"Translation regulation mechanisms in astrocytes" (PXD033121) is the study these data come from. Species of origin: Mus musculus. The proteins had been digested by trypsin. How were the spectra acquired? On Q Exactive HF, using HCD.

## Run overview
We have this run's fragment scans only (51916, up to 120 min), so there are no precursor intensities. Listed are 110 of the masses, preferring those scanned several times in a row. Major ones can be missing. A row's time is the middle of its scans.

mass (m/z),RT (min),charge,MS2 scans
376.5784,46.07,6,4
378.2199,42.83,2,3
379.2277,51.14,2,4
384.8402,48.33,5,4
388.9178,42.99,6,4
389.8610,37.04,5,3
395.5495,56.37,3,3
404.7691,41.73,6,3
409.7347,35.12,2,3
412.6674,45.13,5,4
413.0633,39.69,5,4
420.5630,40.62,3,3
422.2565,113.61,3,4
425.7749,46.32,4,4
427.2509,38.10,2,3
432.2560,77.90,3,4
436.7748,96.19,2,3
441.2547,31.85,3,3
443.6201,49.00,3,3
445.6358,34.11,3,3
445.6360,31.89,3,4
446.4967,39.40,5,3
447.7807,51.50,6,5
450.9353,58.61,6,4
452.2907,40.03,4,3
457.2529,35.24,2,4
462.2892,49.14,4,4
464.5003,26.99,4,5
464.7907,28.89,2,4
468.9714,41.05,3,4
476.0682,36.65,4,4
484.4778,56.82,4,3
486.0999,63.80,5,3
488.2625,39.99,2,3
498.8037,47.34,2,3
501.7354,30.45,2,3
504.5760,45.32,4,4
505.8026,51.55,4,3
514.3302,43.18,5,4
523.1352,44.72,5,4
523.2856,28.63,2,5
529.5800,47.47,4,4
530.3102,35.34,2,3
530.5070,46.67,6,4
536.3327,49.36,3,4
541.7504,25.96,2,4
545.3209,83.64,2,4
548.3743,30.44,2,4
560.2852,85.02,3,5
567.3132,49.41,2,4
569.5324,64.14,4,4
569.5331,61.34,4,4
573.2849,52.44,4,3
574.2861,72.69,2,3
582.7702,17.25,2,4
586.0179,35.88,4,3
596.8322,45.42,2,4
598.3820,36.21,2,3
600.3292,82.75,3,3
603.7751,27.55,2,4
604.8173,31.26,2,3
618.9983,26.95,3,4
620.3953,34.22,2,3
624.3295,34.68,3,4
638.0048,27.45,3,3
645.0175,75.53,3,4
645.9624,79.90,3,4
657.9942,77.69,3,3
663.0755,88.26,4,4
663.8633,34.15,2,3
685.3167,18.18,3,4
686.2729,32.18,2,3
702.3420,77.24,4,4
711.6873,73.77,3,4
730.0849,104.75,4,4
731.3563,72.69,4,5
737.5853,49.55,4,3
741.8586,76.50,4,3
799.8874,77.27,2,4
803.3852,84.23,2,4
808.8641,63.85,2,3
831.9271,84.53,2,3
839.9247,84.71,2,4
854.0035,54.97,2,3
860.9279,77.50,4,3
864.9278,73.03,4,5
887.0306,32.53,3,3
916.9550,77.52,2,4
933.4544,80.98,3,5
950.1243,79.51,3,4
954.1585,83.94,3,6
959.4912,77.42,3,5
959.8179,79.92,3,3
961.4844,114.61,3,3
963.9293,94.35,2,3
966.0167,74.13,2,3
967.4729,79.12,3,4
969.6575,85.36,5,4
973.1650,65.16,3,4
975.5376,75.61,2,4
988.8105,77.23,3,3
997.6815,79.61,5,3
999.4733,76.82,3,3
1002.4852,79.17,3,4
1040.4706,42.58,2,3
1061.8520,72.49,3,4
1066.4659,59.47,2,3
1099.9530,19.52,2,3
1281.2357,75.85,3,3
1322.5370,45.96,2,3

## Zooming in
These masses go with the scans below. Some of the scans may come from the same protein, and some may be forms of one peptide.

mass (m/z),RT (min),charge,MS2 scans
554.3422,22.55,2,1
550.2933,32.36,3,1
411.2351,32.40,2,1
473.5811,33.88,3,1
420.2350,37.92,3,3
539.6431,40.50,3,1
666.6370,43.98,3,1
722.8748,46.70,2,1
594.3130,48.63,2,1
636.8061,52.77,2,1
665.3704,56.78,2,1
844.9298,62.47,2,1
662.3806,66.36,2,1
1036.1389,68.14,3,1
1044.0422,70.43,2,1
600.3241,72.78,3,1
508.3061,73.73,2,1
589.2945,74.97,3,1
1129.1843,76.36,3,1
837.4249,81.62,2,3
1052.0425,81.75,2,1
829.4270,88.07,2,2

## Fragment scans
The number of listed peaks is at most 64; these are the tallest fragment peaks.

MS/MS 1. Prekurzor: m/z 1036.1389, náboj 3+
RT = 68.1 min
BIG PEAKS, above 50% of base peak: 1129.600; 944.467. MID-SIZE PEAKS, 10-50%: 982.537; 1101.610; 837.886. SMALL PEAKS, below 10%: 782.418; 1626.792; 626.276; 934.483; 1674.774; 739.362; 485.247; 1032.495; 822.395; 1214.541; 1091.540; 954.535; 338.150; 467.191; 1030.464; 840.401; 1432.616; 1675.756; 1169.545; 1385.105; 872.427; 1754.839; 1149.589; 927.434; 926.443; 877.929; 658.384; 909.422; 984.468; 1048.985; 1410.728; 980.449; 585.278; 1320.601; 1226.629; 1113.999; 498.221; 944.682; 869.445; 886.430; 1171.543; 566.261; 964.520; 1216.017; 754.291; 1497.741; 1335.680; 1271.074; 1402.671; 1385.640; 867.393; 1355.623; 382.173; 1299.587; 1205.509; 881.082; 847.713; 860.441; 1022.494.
Best candidate: FW[Trp->Kynurenin]EVISDEHGIDPTGSYHGDSDLQLER
Match confidence: 40%
Other candidates: -
Source protein: Tubulin beta-2A chain (Tubb2a, Q7TMM9) (or a close relative), if the peptide is right
Peak assignments: 658.38 -> y5, 860.44 -> y7, 1032.50 -> y9, 1169.55 -> y10, 585.28 -> y10++, 1674.77 -> y15, 837.89 -> y15++, 980.45 -> y18++, 1048.99 -> y19++, 1214.54 -> y22++, 1271.07 -> y23++, 1320.60 -> y24++, 338.15 -> b2, 467.19 -> b3, 566.26 -> b4, 1432.62 -> b12, 1205.51 -> y22-H2O++, 1299.59 -> b11-H2O, 1216.02 -> b22-H2O++, 1030.46 -> precursor-NH3+++

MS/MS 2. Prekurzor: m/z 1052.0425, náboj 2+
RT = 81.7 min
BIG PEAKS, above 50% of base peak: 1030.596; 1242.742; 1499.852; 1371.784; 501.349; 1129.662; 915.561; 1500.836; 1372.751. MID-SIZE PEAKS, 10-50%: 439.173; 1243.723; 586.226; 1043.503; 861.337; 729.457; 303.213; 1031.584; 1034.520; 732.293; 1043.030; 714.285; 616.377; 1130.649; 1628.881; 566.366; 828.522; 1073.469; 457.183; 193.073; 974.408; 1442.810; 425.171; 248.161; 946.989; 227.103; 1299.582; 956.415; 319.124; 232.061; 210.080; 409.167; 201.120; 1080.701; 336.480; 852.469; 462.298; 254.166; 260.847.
Best candidate: GH[Oxidation]YTEGAELVDSVLDVVRK
Match confidence: 75%
Other candidates: -
Source protein: Tubulin beta-2A chain (Tubb2a, Q7TMM9) (or a close relative), if the peptide is right
Peak assignments: 303.21 -> y2, 501.35 -> y4, 616.38 -> y5, 729.46 -> y6, 828.52 -> y7, 915.56 -> y8, 1030.60 -> y9, 1129.66 -> y10, 1242.74 -> y11, 1371.78 -> y12, 1442.81 -> y13, 1499.85 -> y14, 1628.88 -> y15, 946.99 -> y17++, 732.29 -> b7, 861.34 -> b8, 974.41 -> b9, 1073.47 -> b10, 193.07 -> b2-H2O, 457.18 -> b4-H2O, 586.23 -> b5-H2O, 714.29 -> b7-H2O, 956.42 -> b9-H2O, 1043.03 -> precursor-H2O++

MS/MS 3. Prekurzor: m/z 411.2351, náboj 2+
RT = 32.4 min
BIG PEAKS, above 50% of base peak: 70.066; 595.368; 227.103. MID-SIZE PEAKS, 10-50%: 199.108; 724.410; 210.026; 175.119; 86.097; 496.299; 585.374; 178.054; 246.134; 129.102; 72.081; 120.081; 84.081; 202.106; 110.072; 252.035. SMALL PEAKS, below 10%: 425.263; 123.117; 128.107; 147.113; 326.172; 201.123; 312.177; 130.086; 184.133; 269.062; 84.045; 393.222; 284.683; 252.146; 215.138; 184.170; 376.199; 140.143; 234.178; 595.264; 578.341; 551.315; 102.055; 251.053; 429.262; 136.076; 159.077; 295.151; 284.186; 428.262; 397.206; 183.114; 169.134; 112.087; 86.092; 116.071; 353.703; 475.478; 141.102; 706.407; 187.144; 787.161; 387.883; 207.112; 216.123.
Best candidate: PEVAIHR
Match confidence: 99%
Other candidates: -
Source protein: Small ribosomal subunit protein uS10 (Rps20, P60867)
Peak assignments: 175.12 -> y1, 312.18 -> y2, 425.26 -> y3, 496.30 -> y4, 595.37 -> y5, 724.41 -> y6, 227.10 -> b2, 326.17 -> b3, 397.21 -> b4, 295.15 -> y2-NH3, 578.34 -> y5-NH3, 353.70 -> y6-H2O++, 199.11 -> a2, 70.07 -> imm P, 72.08 -> imm V, 84.05 -> imm E-H2O, 86.10 -> imm L/I, 102.06 -> imm E, 110.07 -> imm H, 112.09 -> imm R-NH3

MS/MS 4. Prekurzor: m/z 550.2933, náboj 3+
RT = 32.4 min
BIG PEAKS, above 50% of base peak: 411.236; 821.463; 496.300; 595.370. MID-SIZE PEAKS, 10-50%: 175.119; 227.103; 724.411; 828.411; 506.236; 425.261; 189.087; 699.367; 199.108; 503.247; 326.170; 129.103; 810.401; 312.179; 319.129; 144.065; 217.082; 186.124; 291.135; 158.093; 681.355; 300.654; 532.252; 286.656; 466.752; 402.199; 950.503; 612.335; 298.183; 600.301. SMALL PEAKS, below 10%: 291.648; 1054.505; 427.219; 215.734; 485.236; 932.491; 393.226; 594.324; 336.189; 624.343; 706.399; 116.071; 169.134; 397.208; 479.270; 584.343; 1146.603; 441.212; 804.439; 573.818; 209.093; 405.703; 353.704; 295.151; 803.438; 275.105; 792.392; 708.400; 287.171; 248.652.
Relative to scan 3, the neutral mass is about 827.40 Da heavier. Recurring here: that scan's y1, y2, y3, y4, y5 and y6. Shifted by that mass: that scan's b2 to 1054.51 (b10 here).
Best candidate: DTGKTPVEPEVAIHR
Match confidence: 99%
Other candidates: -
Source protein: Small ribosomal subunit protein uS10 (Rps20, P60867)
Peak assignments: 175.12 -> y1, 312.18 -> y2, 425.26 -> y3, 496.30 -> y4, 248.65 -> y4++, 595.37 -> y5, 724.41 -> y6, 821.46 -> y7, 411.24 -> y7++, 950.50 -> y8, 573.82 -> y10++, 624.34 -> y11++, 217.08 -> b2, 402.20 -> b4, 503.25 -> b5, 600.30 -> b6, 300.65 -> b6++, 699.37 -> b7, 828.41 -> b8, 1054.51 -> b10, 158.09 -> y1-NH3, 295.15 -> y2-NH3, 479.27 -> y4-NH3, 706.40 -> y6-H2O, 353.70 -> y6-H2O++, 804.44 -> y7-NH3, 932.49 -> y8-H2O, 466.75 -> y8-H2O++, 485.24 -> b5-H2O, 291.65 -> b6-H2O++, 681.36 -> b7-H2O, 810.40 -> b8-H2O, 405.70 -> b8-H2O++, 189.09 -> a2, 186.12 -> internal GK, 199.11 -> internal TP, 209.09 -> internal EP-H2O, 227.10 -> internal EP, 287.17 -> internal TGK, 326.17 -> internal PVE, 397.21 -> internal PEVA, 427.22 -> internal TPVE

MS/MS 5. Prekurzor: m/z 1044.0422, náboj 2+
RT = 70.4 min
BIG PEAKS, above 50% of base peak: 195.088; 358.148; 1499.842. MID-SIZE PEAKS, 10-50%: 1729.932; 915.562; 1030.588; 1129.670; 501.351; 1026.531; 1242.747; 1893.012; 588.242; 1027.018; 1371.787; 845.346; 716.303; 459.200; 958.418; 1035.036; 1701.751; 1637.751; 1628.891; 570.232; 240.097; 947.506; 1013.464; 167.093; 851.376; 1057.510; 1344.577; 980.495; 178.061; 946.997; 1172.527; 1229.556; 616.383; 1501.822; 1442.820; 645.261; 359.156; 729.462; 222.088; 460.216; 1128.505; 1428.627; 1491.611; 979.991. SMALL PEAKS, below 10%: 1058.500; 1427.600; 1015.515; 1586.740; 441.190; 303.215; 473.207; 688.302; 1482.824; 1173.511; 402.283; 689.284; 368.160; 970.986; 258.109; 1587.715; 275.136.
Best candidate: GHYTEGAELVDSVLDVVRK
Match confidence: 99%
Other candidates: -
Source protein: Tubulin beta-2A chain (Tubb2a, Q7TMM9) (or a close relative)
Peak assignments: 303.22 -> y2, 402.28 -> y3, 501.35 -> y4, 616.38 -> y5, 729.46 -> y6, 915.56 -> y8, 1030.59 -> y9, 1129.67 -> y10, 1242.75 -> y11, 1371.79 -> y12, 1442.82 -> y13, 1499.84 -> y14, 1628.89 -> y15, 1729.93 -> y16, 1893.01 -> y17, 947.00 -> y17++, 195.09 -> b2, 358.15 -> b3, 459.20 -> b4, 588.24 -> b5, 645.26 -> b6, 716.30 -> b7, 845.35 -> b8, 958.42 -> b9, 1057.51 -> b10, 1172.53 -> b11, 1586.74 -> b15, 970.99 -> b18++, 1482.82 -> y14-NH3, 441.19 -> b4-H2O, 570.23 -> b5-H2O, 167.09 -> a2, 688.30 -> a7, 1035.04 -> precursor-H2O++, 240.10 -> internal EGA-H2O, 258.11 -> internal EGA, 359.16 -> internal TEGA, 947.51 -> y17++ 13C

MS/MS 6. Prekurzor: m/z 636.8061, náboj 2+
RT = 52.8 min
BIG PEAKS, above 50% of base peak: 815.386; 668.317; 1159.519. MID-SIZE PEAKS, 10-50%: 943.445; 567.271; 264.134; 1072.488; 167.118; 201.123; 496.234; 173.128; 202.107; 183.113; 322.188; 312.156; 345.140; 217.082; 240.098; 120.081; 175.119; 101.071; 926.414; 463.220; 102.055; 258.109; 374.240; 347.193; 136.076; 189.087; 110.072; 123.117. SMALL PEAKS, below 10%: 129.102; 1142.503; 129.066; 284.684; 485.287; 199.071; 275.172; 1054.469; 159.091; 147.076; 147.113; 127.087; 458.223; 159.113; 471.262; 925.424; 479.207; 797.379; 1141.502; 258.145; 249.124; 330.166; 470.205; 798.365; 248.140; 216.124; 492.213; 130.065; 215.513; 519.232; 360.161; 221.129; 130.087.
Best candidate: ISEQFSAM[Carbamidomethyl]FR
Match confidence: 75%
Other candidates: -
Source protein: Tubulin beta-6 chain (Tubb6, Q922F4), if the peptide is right
Peak assignments: 175.12 -> y1, 322.19 -> y2, 668.32 -> y5, 815.39 -> y6, 943.45 -> y7, 1072.49 -> y8, 1159.52 -> y9, 201.12 -> b2, 330.17 -> b3, 458.22 -> b4, 797.38 -> y6-H2O, 798.37 -> y6-NH3, 926.41 -> y7-NH3, 463.22 -> y7-H2O++, 1054.47 -> y8-H2O, 1141.50 -> y9-H2O, 1142.50 -> y9-NH3, 183.11 -> b2-H2O, 312.16 -> b3-H2O, 173.13 -> a2, 189.09 -> internal SE-CO, 199.07 -> internal SE-H2O, 217.08 -> internal SE, 240.10 -> internal EQ-H2O, 258.11 -> internal EQ, 345.14 -> internal SEQ, 101.07 -> imm Q, 102.06 -> imm E, 120.08 -> imm F

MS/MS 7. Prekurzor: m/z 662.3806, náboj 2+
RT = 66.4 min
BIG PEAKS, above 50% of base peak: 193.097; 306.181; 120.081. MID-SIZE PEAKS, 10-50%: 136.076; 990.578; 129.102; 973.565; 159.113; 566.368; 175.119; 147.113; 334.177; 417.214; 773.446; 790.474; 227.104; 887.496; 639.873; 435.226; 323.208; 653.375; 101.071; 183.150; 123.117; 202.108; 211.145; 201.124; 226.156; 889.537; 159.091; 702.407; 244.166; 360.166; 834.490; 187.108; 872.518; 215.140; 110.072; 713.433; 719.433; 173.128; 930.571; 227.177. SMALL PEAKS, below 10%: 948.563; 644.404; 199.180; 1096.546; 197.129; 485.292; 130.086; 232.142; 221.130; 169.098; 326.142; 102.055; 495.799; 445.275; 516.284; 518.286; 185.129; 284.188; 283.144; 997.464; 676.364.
Best candidate: [Carbamidomethyl]-YLTVAAIFRGR
Match confidence: 70%
Other candidates: -
Source protein: Tubulin beta-2A chain (Tubb2a, Q7TMM9) (or a close relative), if the peptide is right
Peak assignments: 175.12 -> y1, 232.14 -> y2, 719.43 -> y6, 790.47 -> y7, 889.54 -> y8, 445.28 -> y8++, 990.58 -> y9, 495.80 -> y9++, 334.18 -> b2, 435.23 -> b3, 676.36 -> b6, 518.29 -> y4-NH3, 702.41 -> y6-NH3, 773.45 -> y7-NH3, 872.52 -> y8-NH3, 973.57 -> y9-NH3, 417.21 -> b3-H2O, 516.28 -> b4-H2O, 193.10 -> a1, 306.18 -> a2, 653.38 -> precursor-H2O++, 173.13 -> internal TV-CO, 185.13 -> internal AI, 197.13 -> internal LT-H2O, 201.12 -> internal TV, 215.14 -> internal LT, 120.08 -> imm F, 136.08 -> imm Y

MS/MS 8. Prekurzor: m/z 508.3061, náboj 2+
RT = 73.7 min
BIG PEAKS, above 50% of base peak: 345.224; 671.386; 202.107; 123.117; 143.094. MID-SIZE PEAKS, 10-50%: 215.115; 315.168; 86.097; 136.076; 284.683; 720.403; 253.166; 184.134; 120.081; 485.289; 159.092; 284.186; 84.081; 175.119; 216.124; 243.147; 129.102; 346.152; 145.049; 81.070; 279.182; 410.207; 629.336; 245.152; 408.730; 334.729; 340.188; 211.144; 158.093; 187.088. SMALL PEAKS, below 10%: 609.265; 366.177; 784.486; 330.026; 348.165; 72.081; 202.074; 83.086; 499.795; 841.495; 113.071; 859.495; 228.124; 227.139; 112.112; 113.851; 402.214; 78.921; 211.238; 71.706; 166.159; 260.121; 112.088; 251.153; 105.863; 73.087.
Best candidate: [Delta:H(2)C(2)]-IRIFDLGR
Match confidence: 75%
Other candidates: -
Source protein: Large ribosomal subunit protein uL16 (Rpl10, Q6ZWV3) (or a close relative), if the peptide is right
Peak assignments: 175.12 -> y1, 345.22 -> y3, 720.40 -> y6, 671.39 -> b5, 841.50 -> b7, 158.09 -> y1-NH3, 215.12 -> y2-NH3, 279.18 -> b2-NH3, 112.11 -> a1, 499.80 -> precursor-NH3++, 86.10 -> imm L/I, 112.09 -> imm R-NH3, 120.08 -> imm F

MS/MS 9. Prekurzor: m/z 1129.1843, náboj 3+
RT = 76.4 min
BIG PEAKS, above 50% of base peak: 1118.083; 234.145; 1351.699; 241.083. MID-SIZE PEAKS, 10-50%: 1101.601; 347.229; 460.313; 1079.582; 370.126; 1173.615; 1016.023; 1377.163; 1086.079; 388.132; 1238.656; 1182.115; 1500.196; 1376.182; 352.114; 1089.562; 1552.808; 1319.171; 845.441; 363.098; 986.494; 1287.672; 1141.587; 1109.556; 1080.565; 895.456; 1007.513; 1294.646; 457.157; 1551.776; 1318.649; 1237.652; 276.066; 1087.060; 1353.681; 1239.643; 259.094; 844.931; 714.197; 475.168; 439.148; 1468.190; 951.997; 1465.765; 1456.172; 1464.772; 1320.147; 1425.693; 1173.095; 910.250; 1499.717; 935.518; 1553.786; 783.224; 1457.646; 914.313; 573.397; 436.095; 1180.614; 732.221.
Best candidate: [Acetyl]-ESESC[Carbamidomethyl]DC[Carbamidomethyl]LQGFQLTHSLGGGTGSGM[Oxidation]GTLLISK
Match confidence: 85%
Other candidates: -
Source protein: Tubulin beta-2A chain (Tubb2a, Q7TMM9) (or a close relative)
Peak assignments: 234.15 -> y2, 347.23 -> y3, 460.31 -> y4, 573.40 -> y5, 935.52 -> y9, 1079.58 -> y11, 1180.61 -> y12, 1237.65 -> y13, 1294.65 -> y14, 1351.70 -> y15, 1464.77 -> y16, 1551.78 -> y17, 844.93 -> y18++, 895.46 -> y19++, 952.00 -> y20++, 1016.02 -> y21++, 1089.56 -> y22++, 1118.08 -> y23++, 1182.12 -> y24++, 1238.66 -> y25++, 1318.65 -> y26++, 1376.18 -> y27++, 1456.17 -> y28++, 1499.72 -> y29++, 259.09 -> b2, 388.13 -> b3, 475.17 -> b4, 910.25 -> b7, 1007.51 -> y21-NH3++, 1080.57 -> y22-H2O++, 1086.08 -> y23-CH4SO++, 1109.56 -> y23-NH3++, 1173.10 -> y24-H2O++, 241.08 -> b2-H2O, 370.13 -> b3-H2O, 457.16 -> b4-H2O, 732.22 -> b6-H2O, 276.07 -> internal C[Carbamidomethyl]D, 363.10 -> internal SC[Carbamidomethyl]D, 436.10 -> internal C[Carbamidomethyl]DC[Carbamidomethyl], 1465.77 -> y16 13C

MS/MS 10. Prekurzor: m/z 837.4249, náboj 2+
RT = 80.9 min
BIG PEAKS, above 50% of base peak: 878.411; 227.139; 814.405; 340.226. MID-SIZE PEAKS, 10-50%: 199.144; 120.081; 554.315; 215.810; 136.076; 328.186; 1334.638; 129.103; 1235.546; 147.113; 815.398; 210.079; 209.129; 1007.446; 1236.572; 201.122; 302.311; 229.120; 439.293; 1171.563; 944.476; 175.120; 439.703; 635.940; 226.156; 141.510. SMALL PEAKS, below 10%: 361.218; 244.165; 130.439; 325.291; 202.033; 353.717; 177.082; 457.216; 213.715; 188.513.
Best candidate: [Acetyl]-AILVDLEPGTM[Oxidation]DSVR
Match confidence: 60%
Other candidates: [Acetyl]-AILVDLEP[Oxidation]GTMDSVR - 25%
Source protein: Tubulin beta-2A chain (Tubb2a, Q7TMM9) (or a close relative)
Peak assignments, assuming the first: 175.12 -> y1, 361.22 -> y3, 878.41 -> y8, 439.70 -> y8++, 1007.45 -> y9, 1235.55 -> y11, 1334.64 -> y12, 227.14 -> b2, 340.23 -> b3, 439.29 -> b4, 554.32 -> b5, 814.41 -> y8-CH4SO, 1171.56 -> y11-CH4SO, 209.13 -> b2-H2O, 199.14 -> a2, 201.12 -> internal DL-CO, 229.12 -> internal DL, 328.19 -> internal LVD

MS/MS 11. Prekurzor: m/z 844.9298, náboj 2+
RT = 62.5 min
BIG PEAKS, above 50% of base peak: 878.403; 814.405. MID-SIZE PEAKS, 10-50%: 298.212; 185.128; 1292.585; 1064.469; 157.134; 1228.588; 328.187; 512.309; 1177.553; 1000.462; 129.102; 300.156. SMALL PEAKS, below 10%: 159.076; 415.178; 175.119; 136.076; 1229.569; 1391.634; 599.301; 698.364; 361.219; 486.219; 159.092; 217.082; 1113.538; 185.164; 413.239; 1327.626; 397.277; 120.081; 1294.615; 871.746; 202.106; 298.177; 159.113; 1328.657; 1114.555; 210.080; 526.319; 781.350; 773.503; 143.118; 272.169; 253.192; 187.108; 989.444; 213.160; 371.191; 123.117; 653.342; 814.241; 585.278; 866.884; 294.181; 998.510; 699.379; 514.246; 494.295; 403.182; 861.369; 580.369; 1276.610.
Best candidate: AILVDLE[Carbamidomethyl]PGTM[Oxidation]DSVR
Match confidence: 90%
Other candidates: -
Source protein: Tubulin beta-2A chain (Tubb2a, Q7TMM9) (or a close relative)
Peak assignments: 175.12 -> y1, 361.22 -> y3, 781.35 -> y7, 878.40 -> y8, 1064.47 -> y9, 1177.55 -> y10, 1292.59 -> y11, 1391.63 -> y12, 185.13 -> b2, 298.21 -> b3, 397.28 -> b4, 512.31 -> b5, 814.41 -> y8-CH4SO, 861.37 -> y8-NH3, 1228.59 -> y11-CH4SO, 494.30 -> b5-H2O, 157.13 -> a2, 159.08 -> internal GT, 159.11 -> internal SV-CO, 185.16 -> internal LV-CO, 187.11 -> internal SV, 213.16 -> internal LV, 300.16 -> internal LE[Carbamidomethyl], 328.19 -> internal LVD

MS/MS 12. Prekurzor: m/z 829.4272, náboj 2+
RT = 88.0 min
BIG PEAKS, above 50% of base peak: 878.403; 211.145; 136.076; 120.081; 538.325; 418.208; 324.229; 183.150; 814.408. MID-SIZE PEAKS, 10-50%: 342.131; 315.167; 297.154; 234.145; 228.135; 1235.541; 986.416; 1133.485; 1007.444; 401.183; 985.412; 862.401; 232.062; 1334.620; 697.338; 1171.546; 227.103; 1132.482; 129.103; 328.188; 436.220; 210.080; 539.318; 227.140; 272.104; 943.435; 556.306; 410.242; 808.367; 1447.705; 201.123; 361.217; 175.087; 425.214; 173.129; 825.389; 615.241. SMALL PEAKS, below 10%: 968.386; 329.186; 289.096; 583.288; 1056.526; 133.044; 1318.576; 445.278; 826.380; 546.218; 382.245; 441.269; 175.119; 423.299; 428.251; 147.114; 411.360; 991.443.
Compared with scan 11, this peptide measures about 31.01 Da lighter. Shared peaks include scan 11's y1, y3 and y8.
Best candidate: [Delta:H(2)C(2)]-AILVDLEPGTM[Oxidation]DSVR
Match confidence: 65%
Other candidates: [Delta:H(2)C(2)]-AILVDLEP[Oxidation]GTMDSVR - 25%
Source protein: Tubulin beta-2A chain (Tubb2a, Q7TMM9) (or a close relative)
Peak assignments, assuming the first: 175.12 -> y1, 361.22 -> y3, 878.40 -> y8, 1007.44 -> y9, 1235.54 -> y11, 1334.62 -> y12, 1447.71 -> y13, 211.15 -> b2, 324.23 -> b3, 423.30 -> b4, 538.33 -> b5, 814.41 -> y8-CH4SO, 1056.53 -> y10-CH4SO, 183.15 -> a2, 328.19 -> internal LVD, 441.27 -> internal ILVD

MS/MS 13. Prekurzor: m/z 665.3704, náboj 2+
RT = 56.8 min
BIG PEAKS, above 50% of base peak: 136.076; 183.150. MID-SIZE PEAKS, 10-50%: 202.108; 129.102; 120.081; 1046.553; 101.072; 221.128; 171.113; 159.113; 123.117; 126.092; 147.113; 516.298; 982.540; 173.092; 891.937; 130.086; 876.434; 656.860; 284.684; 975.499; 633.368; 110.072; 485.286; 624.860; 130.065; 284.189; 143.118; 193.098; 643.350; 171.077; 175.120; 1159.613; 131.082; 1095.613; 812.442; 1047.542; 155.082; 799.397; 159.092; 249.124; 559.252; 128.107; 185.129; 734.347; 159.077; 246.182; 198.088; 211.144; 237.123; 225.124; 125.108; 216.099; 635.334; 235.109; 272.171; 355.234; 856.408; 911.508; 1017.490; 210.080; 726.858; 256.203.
Best candidate: [Acetyl]-KLAVNM[Oxidation]VPFPR
Match confidence: 65%
Other candidates: -
Source protein: Tubulin beta-2A chain (Tubb2a, Q7TMM9) (or a close relative), if the peptide is right
Peak assignments: 175.12 -> y1, 272.17 -> y2, 516.30 -> y4, 876.43 -> y7, 975.50 -> y8, 1046.55 -> y9, 1159.61 -> y10, 171.11 -> b1, 355.23 -> b3, 911.51 -> b8, 812.44 -> y7-CH4SO, 143.12 -> a1, 256.20 -> a2, 633.37 -> precursor-CH4SO++, 656.86 -> precursor-NH3++, 120.08 -> imm F

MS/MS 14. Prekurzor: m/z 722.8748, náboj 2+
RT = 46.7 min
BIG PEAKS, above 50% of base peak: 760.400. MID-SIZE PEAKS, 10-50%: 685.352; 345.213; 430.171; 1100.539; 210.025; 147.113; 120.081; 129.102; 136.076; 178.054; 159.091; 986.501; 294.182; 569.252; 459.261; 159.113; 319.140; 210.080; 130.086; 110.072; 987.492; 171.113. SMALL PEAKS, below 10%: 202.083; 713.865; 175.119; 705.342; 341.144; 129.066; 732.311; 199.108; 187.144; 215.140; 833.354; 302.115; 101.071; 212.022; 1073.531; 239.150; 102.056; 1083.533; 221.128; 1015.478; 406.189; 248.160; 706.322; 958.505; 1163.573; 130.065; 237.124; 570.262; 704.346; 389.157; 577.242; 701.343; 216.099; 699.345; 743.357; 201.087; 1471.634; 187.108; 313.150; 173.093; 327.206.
Best candidate: [Delta:H(2)C(2)]-VRYSLDPENPTK
Match confidence: 55%
Other candidates: -
Source protein: Large ribosomal subunit protein uL22 (Rpl17, Q9CPR4), if the peptide is right
Peak assignments: 147.11 -> y1, 248.16 -> y2, 345.21 -> y3, 459.26 -> y4, 685.35 -> y6, 760.40 -> b6, 986.50 -> b8, 1100.54 -> b9, 129.10 -> y1-H2O, 130.09 -> y1-NH3, 327.21 -> y3-H2O, 958.51 -> a8, 713.87 -> precursor-H2O++, 171.11 -> internal PT-CO, 199.11 -> internal PT, 313.15 -> internal NPT, 341.14 -> internal PEN, 102.06 -> imm E, 136.08 -> imm Y

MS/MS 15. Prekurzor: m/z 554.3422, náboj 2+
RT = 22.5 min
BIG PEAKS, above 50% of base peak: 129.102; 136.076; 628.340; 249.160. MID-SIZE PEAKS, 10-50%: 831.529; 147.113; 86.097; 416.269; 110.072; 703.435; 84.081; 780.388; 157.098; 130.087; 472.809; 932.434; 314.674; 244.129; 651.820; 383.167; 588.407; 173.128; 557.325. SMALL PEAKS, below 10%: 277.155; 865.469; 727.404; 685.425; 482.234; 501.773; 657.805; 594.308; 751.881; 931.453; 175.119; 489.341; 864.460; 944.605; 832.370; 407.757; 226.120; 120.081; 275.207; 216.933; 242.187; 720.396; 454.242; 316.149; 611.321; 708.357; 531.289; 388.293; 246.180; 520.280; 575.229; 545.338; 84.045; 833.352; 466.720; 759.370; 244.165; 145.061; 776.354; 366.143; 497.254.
Best candidate: YLKDVTLKK
Match confidence: 99%
Other candidates: -
Source protein: Large ribosomal subunit protein uL22 (Rpl17, Q9CPR4)
Peak assignments: 147.11 -> y1, 275.21 -> y2, 388.29 -> y3, 489.34 -> y4, 588.41 -> y5, 703.44 -> y6, 831.53 -> y7, 416.27 -> y7++, 944.61 -> y8, 472.81 -> y8++, 277.16 -> b2, 520.28 -> b4, 720.40 -> b6, 129.10 -> y1-H2O, 130.09 -> y1-NH3, 685.43 -> y6-H2O, 407.76 -> y7-NH3++, 249.16 -> a2, 545.34 -> precursor-H2O++, 242.19 -> internal LK, 244.13 -> internal KD, 316.15 -> internal DVT, 84.08 -> imm K-NH3, 86.10 -> imm L/I, 136.08 -> imm Y

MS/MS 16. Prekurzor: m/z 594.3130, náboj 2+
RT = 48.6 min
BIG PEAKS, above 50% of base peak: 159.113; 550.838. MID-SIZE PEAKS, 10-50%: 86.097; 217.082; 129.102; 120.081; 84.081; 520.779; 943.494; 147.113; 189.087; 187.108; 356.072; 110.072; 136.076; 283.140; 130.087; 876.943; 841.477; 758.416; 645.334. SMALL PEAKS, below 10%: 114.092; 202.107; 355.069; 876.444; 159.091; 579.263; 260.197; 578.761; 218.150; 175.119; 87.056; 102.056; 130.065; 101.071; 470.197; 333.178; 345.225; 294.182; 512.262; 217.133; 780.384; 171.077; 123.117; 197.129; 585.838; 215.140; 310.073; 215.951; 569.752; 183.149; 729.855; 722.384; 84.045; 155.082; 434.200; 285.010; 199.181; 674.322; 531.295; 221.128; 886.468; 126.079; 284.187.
Best candidate: FPGQLNAD[Carbamidomethyl]LR
Match confidence: 45%
Other candidates: -
Source protein: Tubulin beta-2A chain (Tubb2a, Q7TMM9) (or a close relative), if the peptide is right
Peak assignments: 175.12 -> y1, 531.30 -> y4, 645.33 -> y5, 758.42 -> y6, 886.47 -> y7, 943.49 -> y8, 520.78 -> y9++, 512.26 -> y9-NH3++, 217.13 -> a2, 283.14 -> internal PGQ, 84.05 -> imm Q-NH3, 86.10 -> imm L/I, 87.06 -> imm N, 101.07 -> imm Q, 120.08 -> imm F

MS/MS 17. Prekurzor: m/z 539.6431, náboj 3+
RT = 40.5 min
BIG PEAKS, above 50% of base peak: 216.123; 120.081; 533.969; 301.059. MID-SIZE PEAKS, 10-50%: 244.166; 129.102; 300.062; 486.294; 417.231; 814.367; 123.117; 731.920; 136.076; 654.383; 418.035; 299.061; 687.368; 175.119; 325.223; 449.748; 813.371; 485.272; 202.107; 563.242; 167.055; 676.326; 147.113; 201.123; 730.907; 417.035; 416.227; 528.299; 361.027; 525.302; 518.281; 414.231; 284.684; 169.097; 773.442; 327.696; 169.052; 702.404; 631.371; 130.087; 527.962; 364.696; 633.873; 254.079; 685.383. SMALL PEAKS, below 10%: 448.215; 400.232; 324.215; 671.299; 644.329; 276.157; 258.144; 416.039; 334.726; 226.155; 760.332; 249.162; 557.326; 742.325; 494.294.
Best candidate: HGRYLTVAAIFRGR
Match confidence: 90%
Other candidates: -
Source protein: Tubulin beta-2A chain (Tubb2a, Q7TMM9) (or a close relative)
Peak assignments: 175.12 -> y1, 633.87 -> y11++, 364.70 -> b6++, 414.23 -> b7++, 449.75 -> b8++, 485.27 -> b9++, 518.28 -> y4-NH3, 631.37 -> y5-NH3, 702.40 -> y6-NH3, 773.44 -> y7-NH3, 731.92 -> y13-NH3++, 533.97 -> precursor-NH3+++, 120.08 -> imm F, 136.08 -> imm Y

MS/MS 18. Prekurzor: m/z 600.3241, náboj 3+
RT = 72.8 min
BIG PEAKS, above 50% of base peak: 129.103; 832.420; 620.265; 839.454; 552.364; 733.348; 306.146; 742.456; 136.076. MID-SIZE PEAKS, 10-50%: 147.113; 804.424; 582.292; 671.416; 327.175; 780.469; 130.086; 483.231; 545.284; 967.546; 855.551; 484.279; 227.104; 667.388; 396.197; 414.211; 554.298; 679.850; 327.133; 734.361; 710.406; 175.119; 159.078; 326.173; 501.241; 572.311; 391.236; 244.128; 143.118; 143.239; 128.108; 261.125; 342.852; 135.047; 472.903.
Best candidate: [Acetyl]-RYEEIVKEVSTYIK
Match confidence: 35%
Other candidates: -
Source protein: Elongation factor 1-alpha 1 (Eef1a1, P10126), if the peptide is right
Peak assignments: 147.11 -> y1, 710.41 -> y6, 839.45 -> y7, 967.55 -> y8, 484.28 -> y8++, 620.27 -> b4, 733.35 -> b5, 832.42 -> b6, 545.28 -> b8++, 129.10 -> y1-H2O, 130.09 -> y1-NH3, 679.85 -> b11-H2O++, 804.42 -> a6, 136.08 -> imm Y

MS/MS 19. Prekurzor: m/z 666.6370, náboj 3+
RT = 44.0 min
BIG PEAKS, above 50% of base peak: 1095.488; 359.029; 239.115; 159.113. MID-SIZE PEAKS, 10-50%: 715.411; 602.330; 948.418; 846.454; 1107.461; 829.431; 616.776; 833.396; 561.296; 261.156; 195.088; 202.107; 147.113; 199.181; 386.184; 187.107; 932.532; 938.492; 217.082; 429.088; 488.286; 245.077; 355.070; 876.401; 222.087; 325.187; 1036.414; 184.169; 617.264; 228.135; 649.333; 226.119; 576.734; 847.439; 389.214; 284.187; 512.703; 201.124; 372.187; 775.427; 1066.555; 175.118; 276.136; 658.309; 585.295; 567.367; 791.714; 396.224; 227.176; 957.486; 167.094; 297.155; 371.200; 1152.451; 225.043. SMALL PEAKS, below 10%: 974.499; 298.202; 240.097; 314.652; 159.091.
Best candidate: MSM[Oxidation]K[Carboxymethyl]EVDEQMLNVQNK
Match confidence: 40%
Other candidates: M[Oxidation]SMK[Carboxymethyl]EVDEQMLNVQNK - 25%
Source protein: Tubulin beta-2A chain (Tubb2a, Q7TMM9) (or a close relative), if the peptide is right
Peak assignments, assuming the first: 147.11 -> y1, 261.16 -> y2, 389.21 -> y3, 488.29 -> y4, 602.33 -> y5, 715.41 -> y6, 846.45 -> y7, 974.50 -> y8, 512.70 -> b8++, 1152.45 -> b9, 576.73 -> b9++, 372.19 -> y3-NH3, 585.30 -> y5-NH3, 829.43 -> y7-NH3, 957.49 -> y8-NH3, 617.26 -> b5-CH4SO

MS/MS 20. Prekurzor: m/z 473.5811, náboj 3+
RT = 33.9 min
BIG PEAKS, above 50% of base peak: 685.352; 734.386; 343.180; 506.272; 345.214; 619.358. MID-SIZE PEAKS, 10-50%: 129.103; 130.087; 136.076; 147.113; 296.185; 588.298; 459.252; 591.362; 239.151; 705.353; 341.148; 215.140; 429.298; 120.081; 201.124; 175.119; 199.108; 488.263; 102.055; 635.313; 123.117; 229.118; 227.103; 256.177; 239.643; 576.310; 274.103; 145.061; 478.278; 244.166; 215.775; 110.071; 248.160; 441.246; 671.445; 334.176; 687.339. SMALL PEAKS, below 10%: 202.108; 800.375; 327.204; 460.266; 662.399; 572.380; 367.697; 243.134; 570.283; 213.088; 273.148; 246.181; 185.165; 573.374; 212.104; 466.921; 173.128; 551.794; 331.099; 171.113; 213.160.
Best candidate: VRYSLDPENPTK
Match confidence: 99%
Other candidates: -
Source protein: Large ribosomal subunit protein uL22 (Rpl17, Q9CPR4)
Peak assignments: 147.11 -> y1, 248.16 -> y2, 345.21 -> y3, 459.25 -> y4, 588.30 -> y5, 685.35 -> y6, 343.18 -> y6++, 800.38 -> y7, 256.18 -> b2, 506.27 -> b4, 619.36 -> b5, 734.39 -> b6, 367.70 -> b6++, 129.10 -> y1-H2O, 130.09 -> y1-NH3, 327.20 -> y3-H2O, 441.25 -> y4-H2O, 570.28 -> y5-H2O, 334.18 -> y6-H2O++, 239.15 -> b2-NH3, 120.08 -> b2-NH3++, 488.26 -> b4-H2O, 478.28 -> a4, 591.36 -> a5, 171.11 -> internal PT-CO, 173.13 -> internal SL-CO, 199.11 -> internal PT, 201.12 -> internal SL, 212.10 -> internal NP, 213.09 -> internal DP, 227.10 -> internal PE, 229.12 -> internal LD, 341.15 -> internal PEN, 102.06 -> imm E, 136.08 -> imm Y

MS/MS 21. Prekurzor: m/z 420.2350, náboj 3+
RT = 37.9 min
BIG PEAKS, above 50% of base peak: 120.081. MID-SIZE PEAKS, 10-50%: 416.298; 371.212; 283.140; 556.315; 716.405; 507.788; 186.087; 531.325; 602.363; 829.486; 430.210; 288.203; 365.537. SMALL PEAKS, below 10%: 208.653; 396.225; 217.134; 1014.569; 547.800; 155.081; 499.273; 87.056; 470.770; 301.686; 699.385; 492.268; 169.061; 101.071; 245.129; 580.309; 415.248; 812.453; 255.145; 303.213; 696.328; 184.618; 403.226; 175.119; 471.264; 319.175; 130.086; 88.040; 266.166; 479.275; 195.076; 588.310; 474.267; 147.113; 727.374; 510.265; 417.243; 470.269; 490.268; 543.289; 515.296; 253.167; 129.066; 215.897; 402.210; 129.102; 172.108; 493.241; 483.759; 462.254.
Best candidate: FPGQLNADLRK
Match confidence: 99%
Other candidates: -
Source protein: Tubulin beta-2A chain (Tubb2a, Q7TMM9) (or a close relative)
Peak assignments: 147.11 -> y1, 303.21 -> y2, 416.30 -> y3, 208.65 -> y3++, 531.33 -> y4, 266.17 -> y4++, 602.36 -> y5, 301.69 -> y5++, 716.41 -> y6, 829.49 -> y7, 415.25 -> y7++, 479.28 -> y8++, 1014.57 -> y9, 507.79 -> y9++, 556.32 -> y10++, 371.21 -> y10+++, 245.13 -> b2, 430.21 -> b4, 543.29 -> b5, 129.10 -> y1-H2O, 130.09 -> y1-NH3, 699.39 -> y6-NH3, 470.27 -> y8-H2O++, 499.27 -> y9-NH3++, 217.13 -> a2, 515.30 -> a5, 155.08 -> internal PG, 186.09 -> internal GQ, 283.14 -> internal PGQ, 396.23 -> internal PGQL, 510.27 -> internal PGQLN, 87.06 -> imm N, 88.04 -> imm D, 101.07 -> imm Q, 120.08 -> imm F

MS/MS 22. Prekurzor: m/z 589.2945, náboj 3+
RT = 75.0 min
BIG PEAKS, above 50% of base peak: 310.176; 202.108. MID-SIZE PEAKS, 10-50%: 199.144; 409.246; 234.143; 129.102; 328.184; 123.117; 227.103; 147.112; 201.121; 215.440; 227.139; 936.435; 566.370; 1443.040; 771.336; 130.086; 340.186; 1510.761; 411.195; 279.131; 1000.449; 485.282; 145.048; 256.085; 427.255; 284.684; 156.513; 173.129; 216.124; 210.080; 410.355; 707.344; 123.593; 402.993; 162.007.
Best candidate: [Acetyl]-ALTVPELTQQM[Oxidation]FDSK
Match confidence: 90%
Other candidates: -
Source protein: Tubulin beta-2A chain (Tubb2a, Q7TMM9) (or a close relative)
Peak assignments: 147.11 -> y1, 234.14 -> y2, 771.34 -> y6, 1000.45 -> y8, 227.14 -> b2, 328.18 -> b3, 427.26 -> b4, 129.10 -> y1-H2O, 130.09 -> y1-NH3, 310.18 -> b3-H2O, 409.25 -> b4-H2O, 199.14 -> a2, 340.19 -> internal PEL

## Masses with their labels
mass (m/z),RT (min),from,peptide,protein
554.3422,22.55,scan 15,YLKDVTLKK,Rpl17
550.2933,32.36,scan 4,DTGKTPVEPEVAIHR,Rps20
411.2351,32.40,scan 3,PEVAIHR,Rps20
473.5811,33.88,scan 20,VRYSLDPENPTK,Rpl17
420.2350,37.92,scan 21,FPGQLNADLRK,Tubb2a (or a close relative)
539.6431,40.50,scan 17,HGRYLTVAAIFRGR,Tubb2a (or a close relative)
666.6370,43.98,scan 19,MSM[Oxidation]K[Carboxymethyl]EVDEQMLNVQNK (only a guess),"Tubb2a (or a close relative), if the peptide is right"
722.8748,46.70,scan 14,[Delta:H(2)C(2)]-VRYSLDPENPTK (uncertain),"Rpl17, if the peptide is right"
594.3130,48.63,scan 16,FPGQLNAD[Carbamidomethyl]LR (only a guess),"Tubb2a (or a close relative), if the peptide is right"
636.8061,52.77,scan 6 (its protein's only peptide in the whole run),ISEQFSAM[Carbamidomethyl]FR (uncertain),"Tubb6, if the peptide is right (rests on one peptide)"
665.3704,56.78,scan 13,[Acetyl]-KLAVNM[Oxidation]VPFPR (uncertain),"Tubb2a (or a close relative), if the peptide is right"
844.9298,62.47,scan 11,AILVDLE[Carbamidomethyl]PGTM[Oxidation]DSVR,Tubb2a (or a close relative)
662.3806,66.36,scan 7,[Carbamidomethyl]-YLTVAAIFRGR (uncertain),"Tubb2a (or a close relative), if the peptide is right"
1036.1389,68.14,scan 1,FW[Trp->Kynurenin]EVISDEHGIDPTGSYHGDSDLQLER (only a guess),"Tubb2a (or a close relative), if the peptide is right"
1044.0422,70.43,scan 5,GHYTEGAELVDSVLDVVRK,Tubb2a (or a close relative)
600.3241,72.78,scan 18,[Acetyl]-RYEEIVKEVSTYIK (only a guess),"Eef1a1, if the peptide is right"
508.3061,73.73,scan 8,[Delta:H(2)C(2)]-IRIFDLGR (uncertain),"Rpl10 (or a close relative), if the peptide is right"
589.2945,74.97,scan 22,[Acetyl]-ALTVPELTQQM[Oxidation]FDSK,Tubb2a (or a close relative)
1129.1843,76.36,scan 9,[Acetyl]-ESESC[Carbamidomethyl]DC[Carbamidomethyl]LQGFQLTHSLGGGTGSGM[Oxidation]GTLLISK,Tubb2a (or a close relative)
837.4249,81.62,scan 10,[Acetyl]-AILVDLEPGTM[Oxidation]DSVR (site uncertain),Tubb2a (or a close relative)
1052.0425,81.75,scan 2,GH[Oxidation]YTEGAELVDSVLDVVRK (uncertain),"Tubb2a (or a close relative), if the peptide is right"
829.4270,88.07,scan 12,[Delta:H(2)C(2)]-AILVDLEPGTM[Oxidation]DSVR (site uncertain),Tubb2a (or a close relative)

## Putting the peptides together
- Scans 3 and 4: 2 peptides of Small ribosomal subunit protein uS10 (Rps20, P60867). These scans cover residues 5-19 of its 119 residues.
- Scans 5, 9, 10, 11, 12, 17, 21 and 22: 6 peptides of Tubulin beta-2A chain (Tubb2a, Q7TMM9). These scans cover residues 63-77, 104-154, 242-252, 283-297 and 307-320 of its 445 residues. Each could also come from a close relative. Scans 1, 2, 7, 13, 16 and 19 may belong here too.
- Scans 15 and 20: 2 peptides of Large ribosomal subunit protein uL22 (Rpl17, Q9CPR4). These scans cover residues 2-13 and 47-55 of its 184 residues. Scan 14 may belong here too.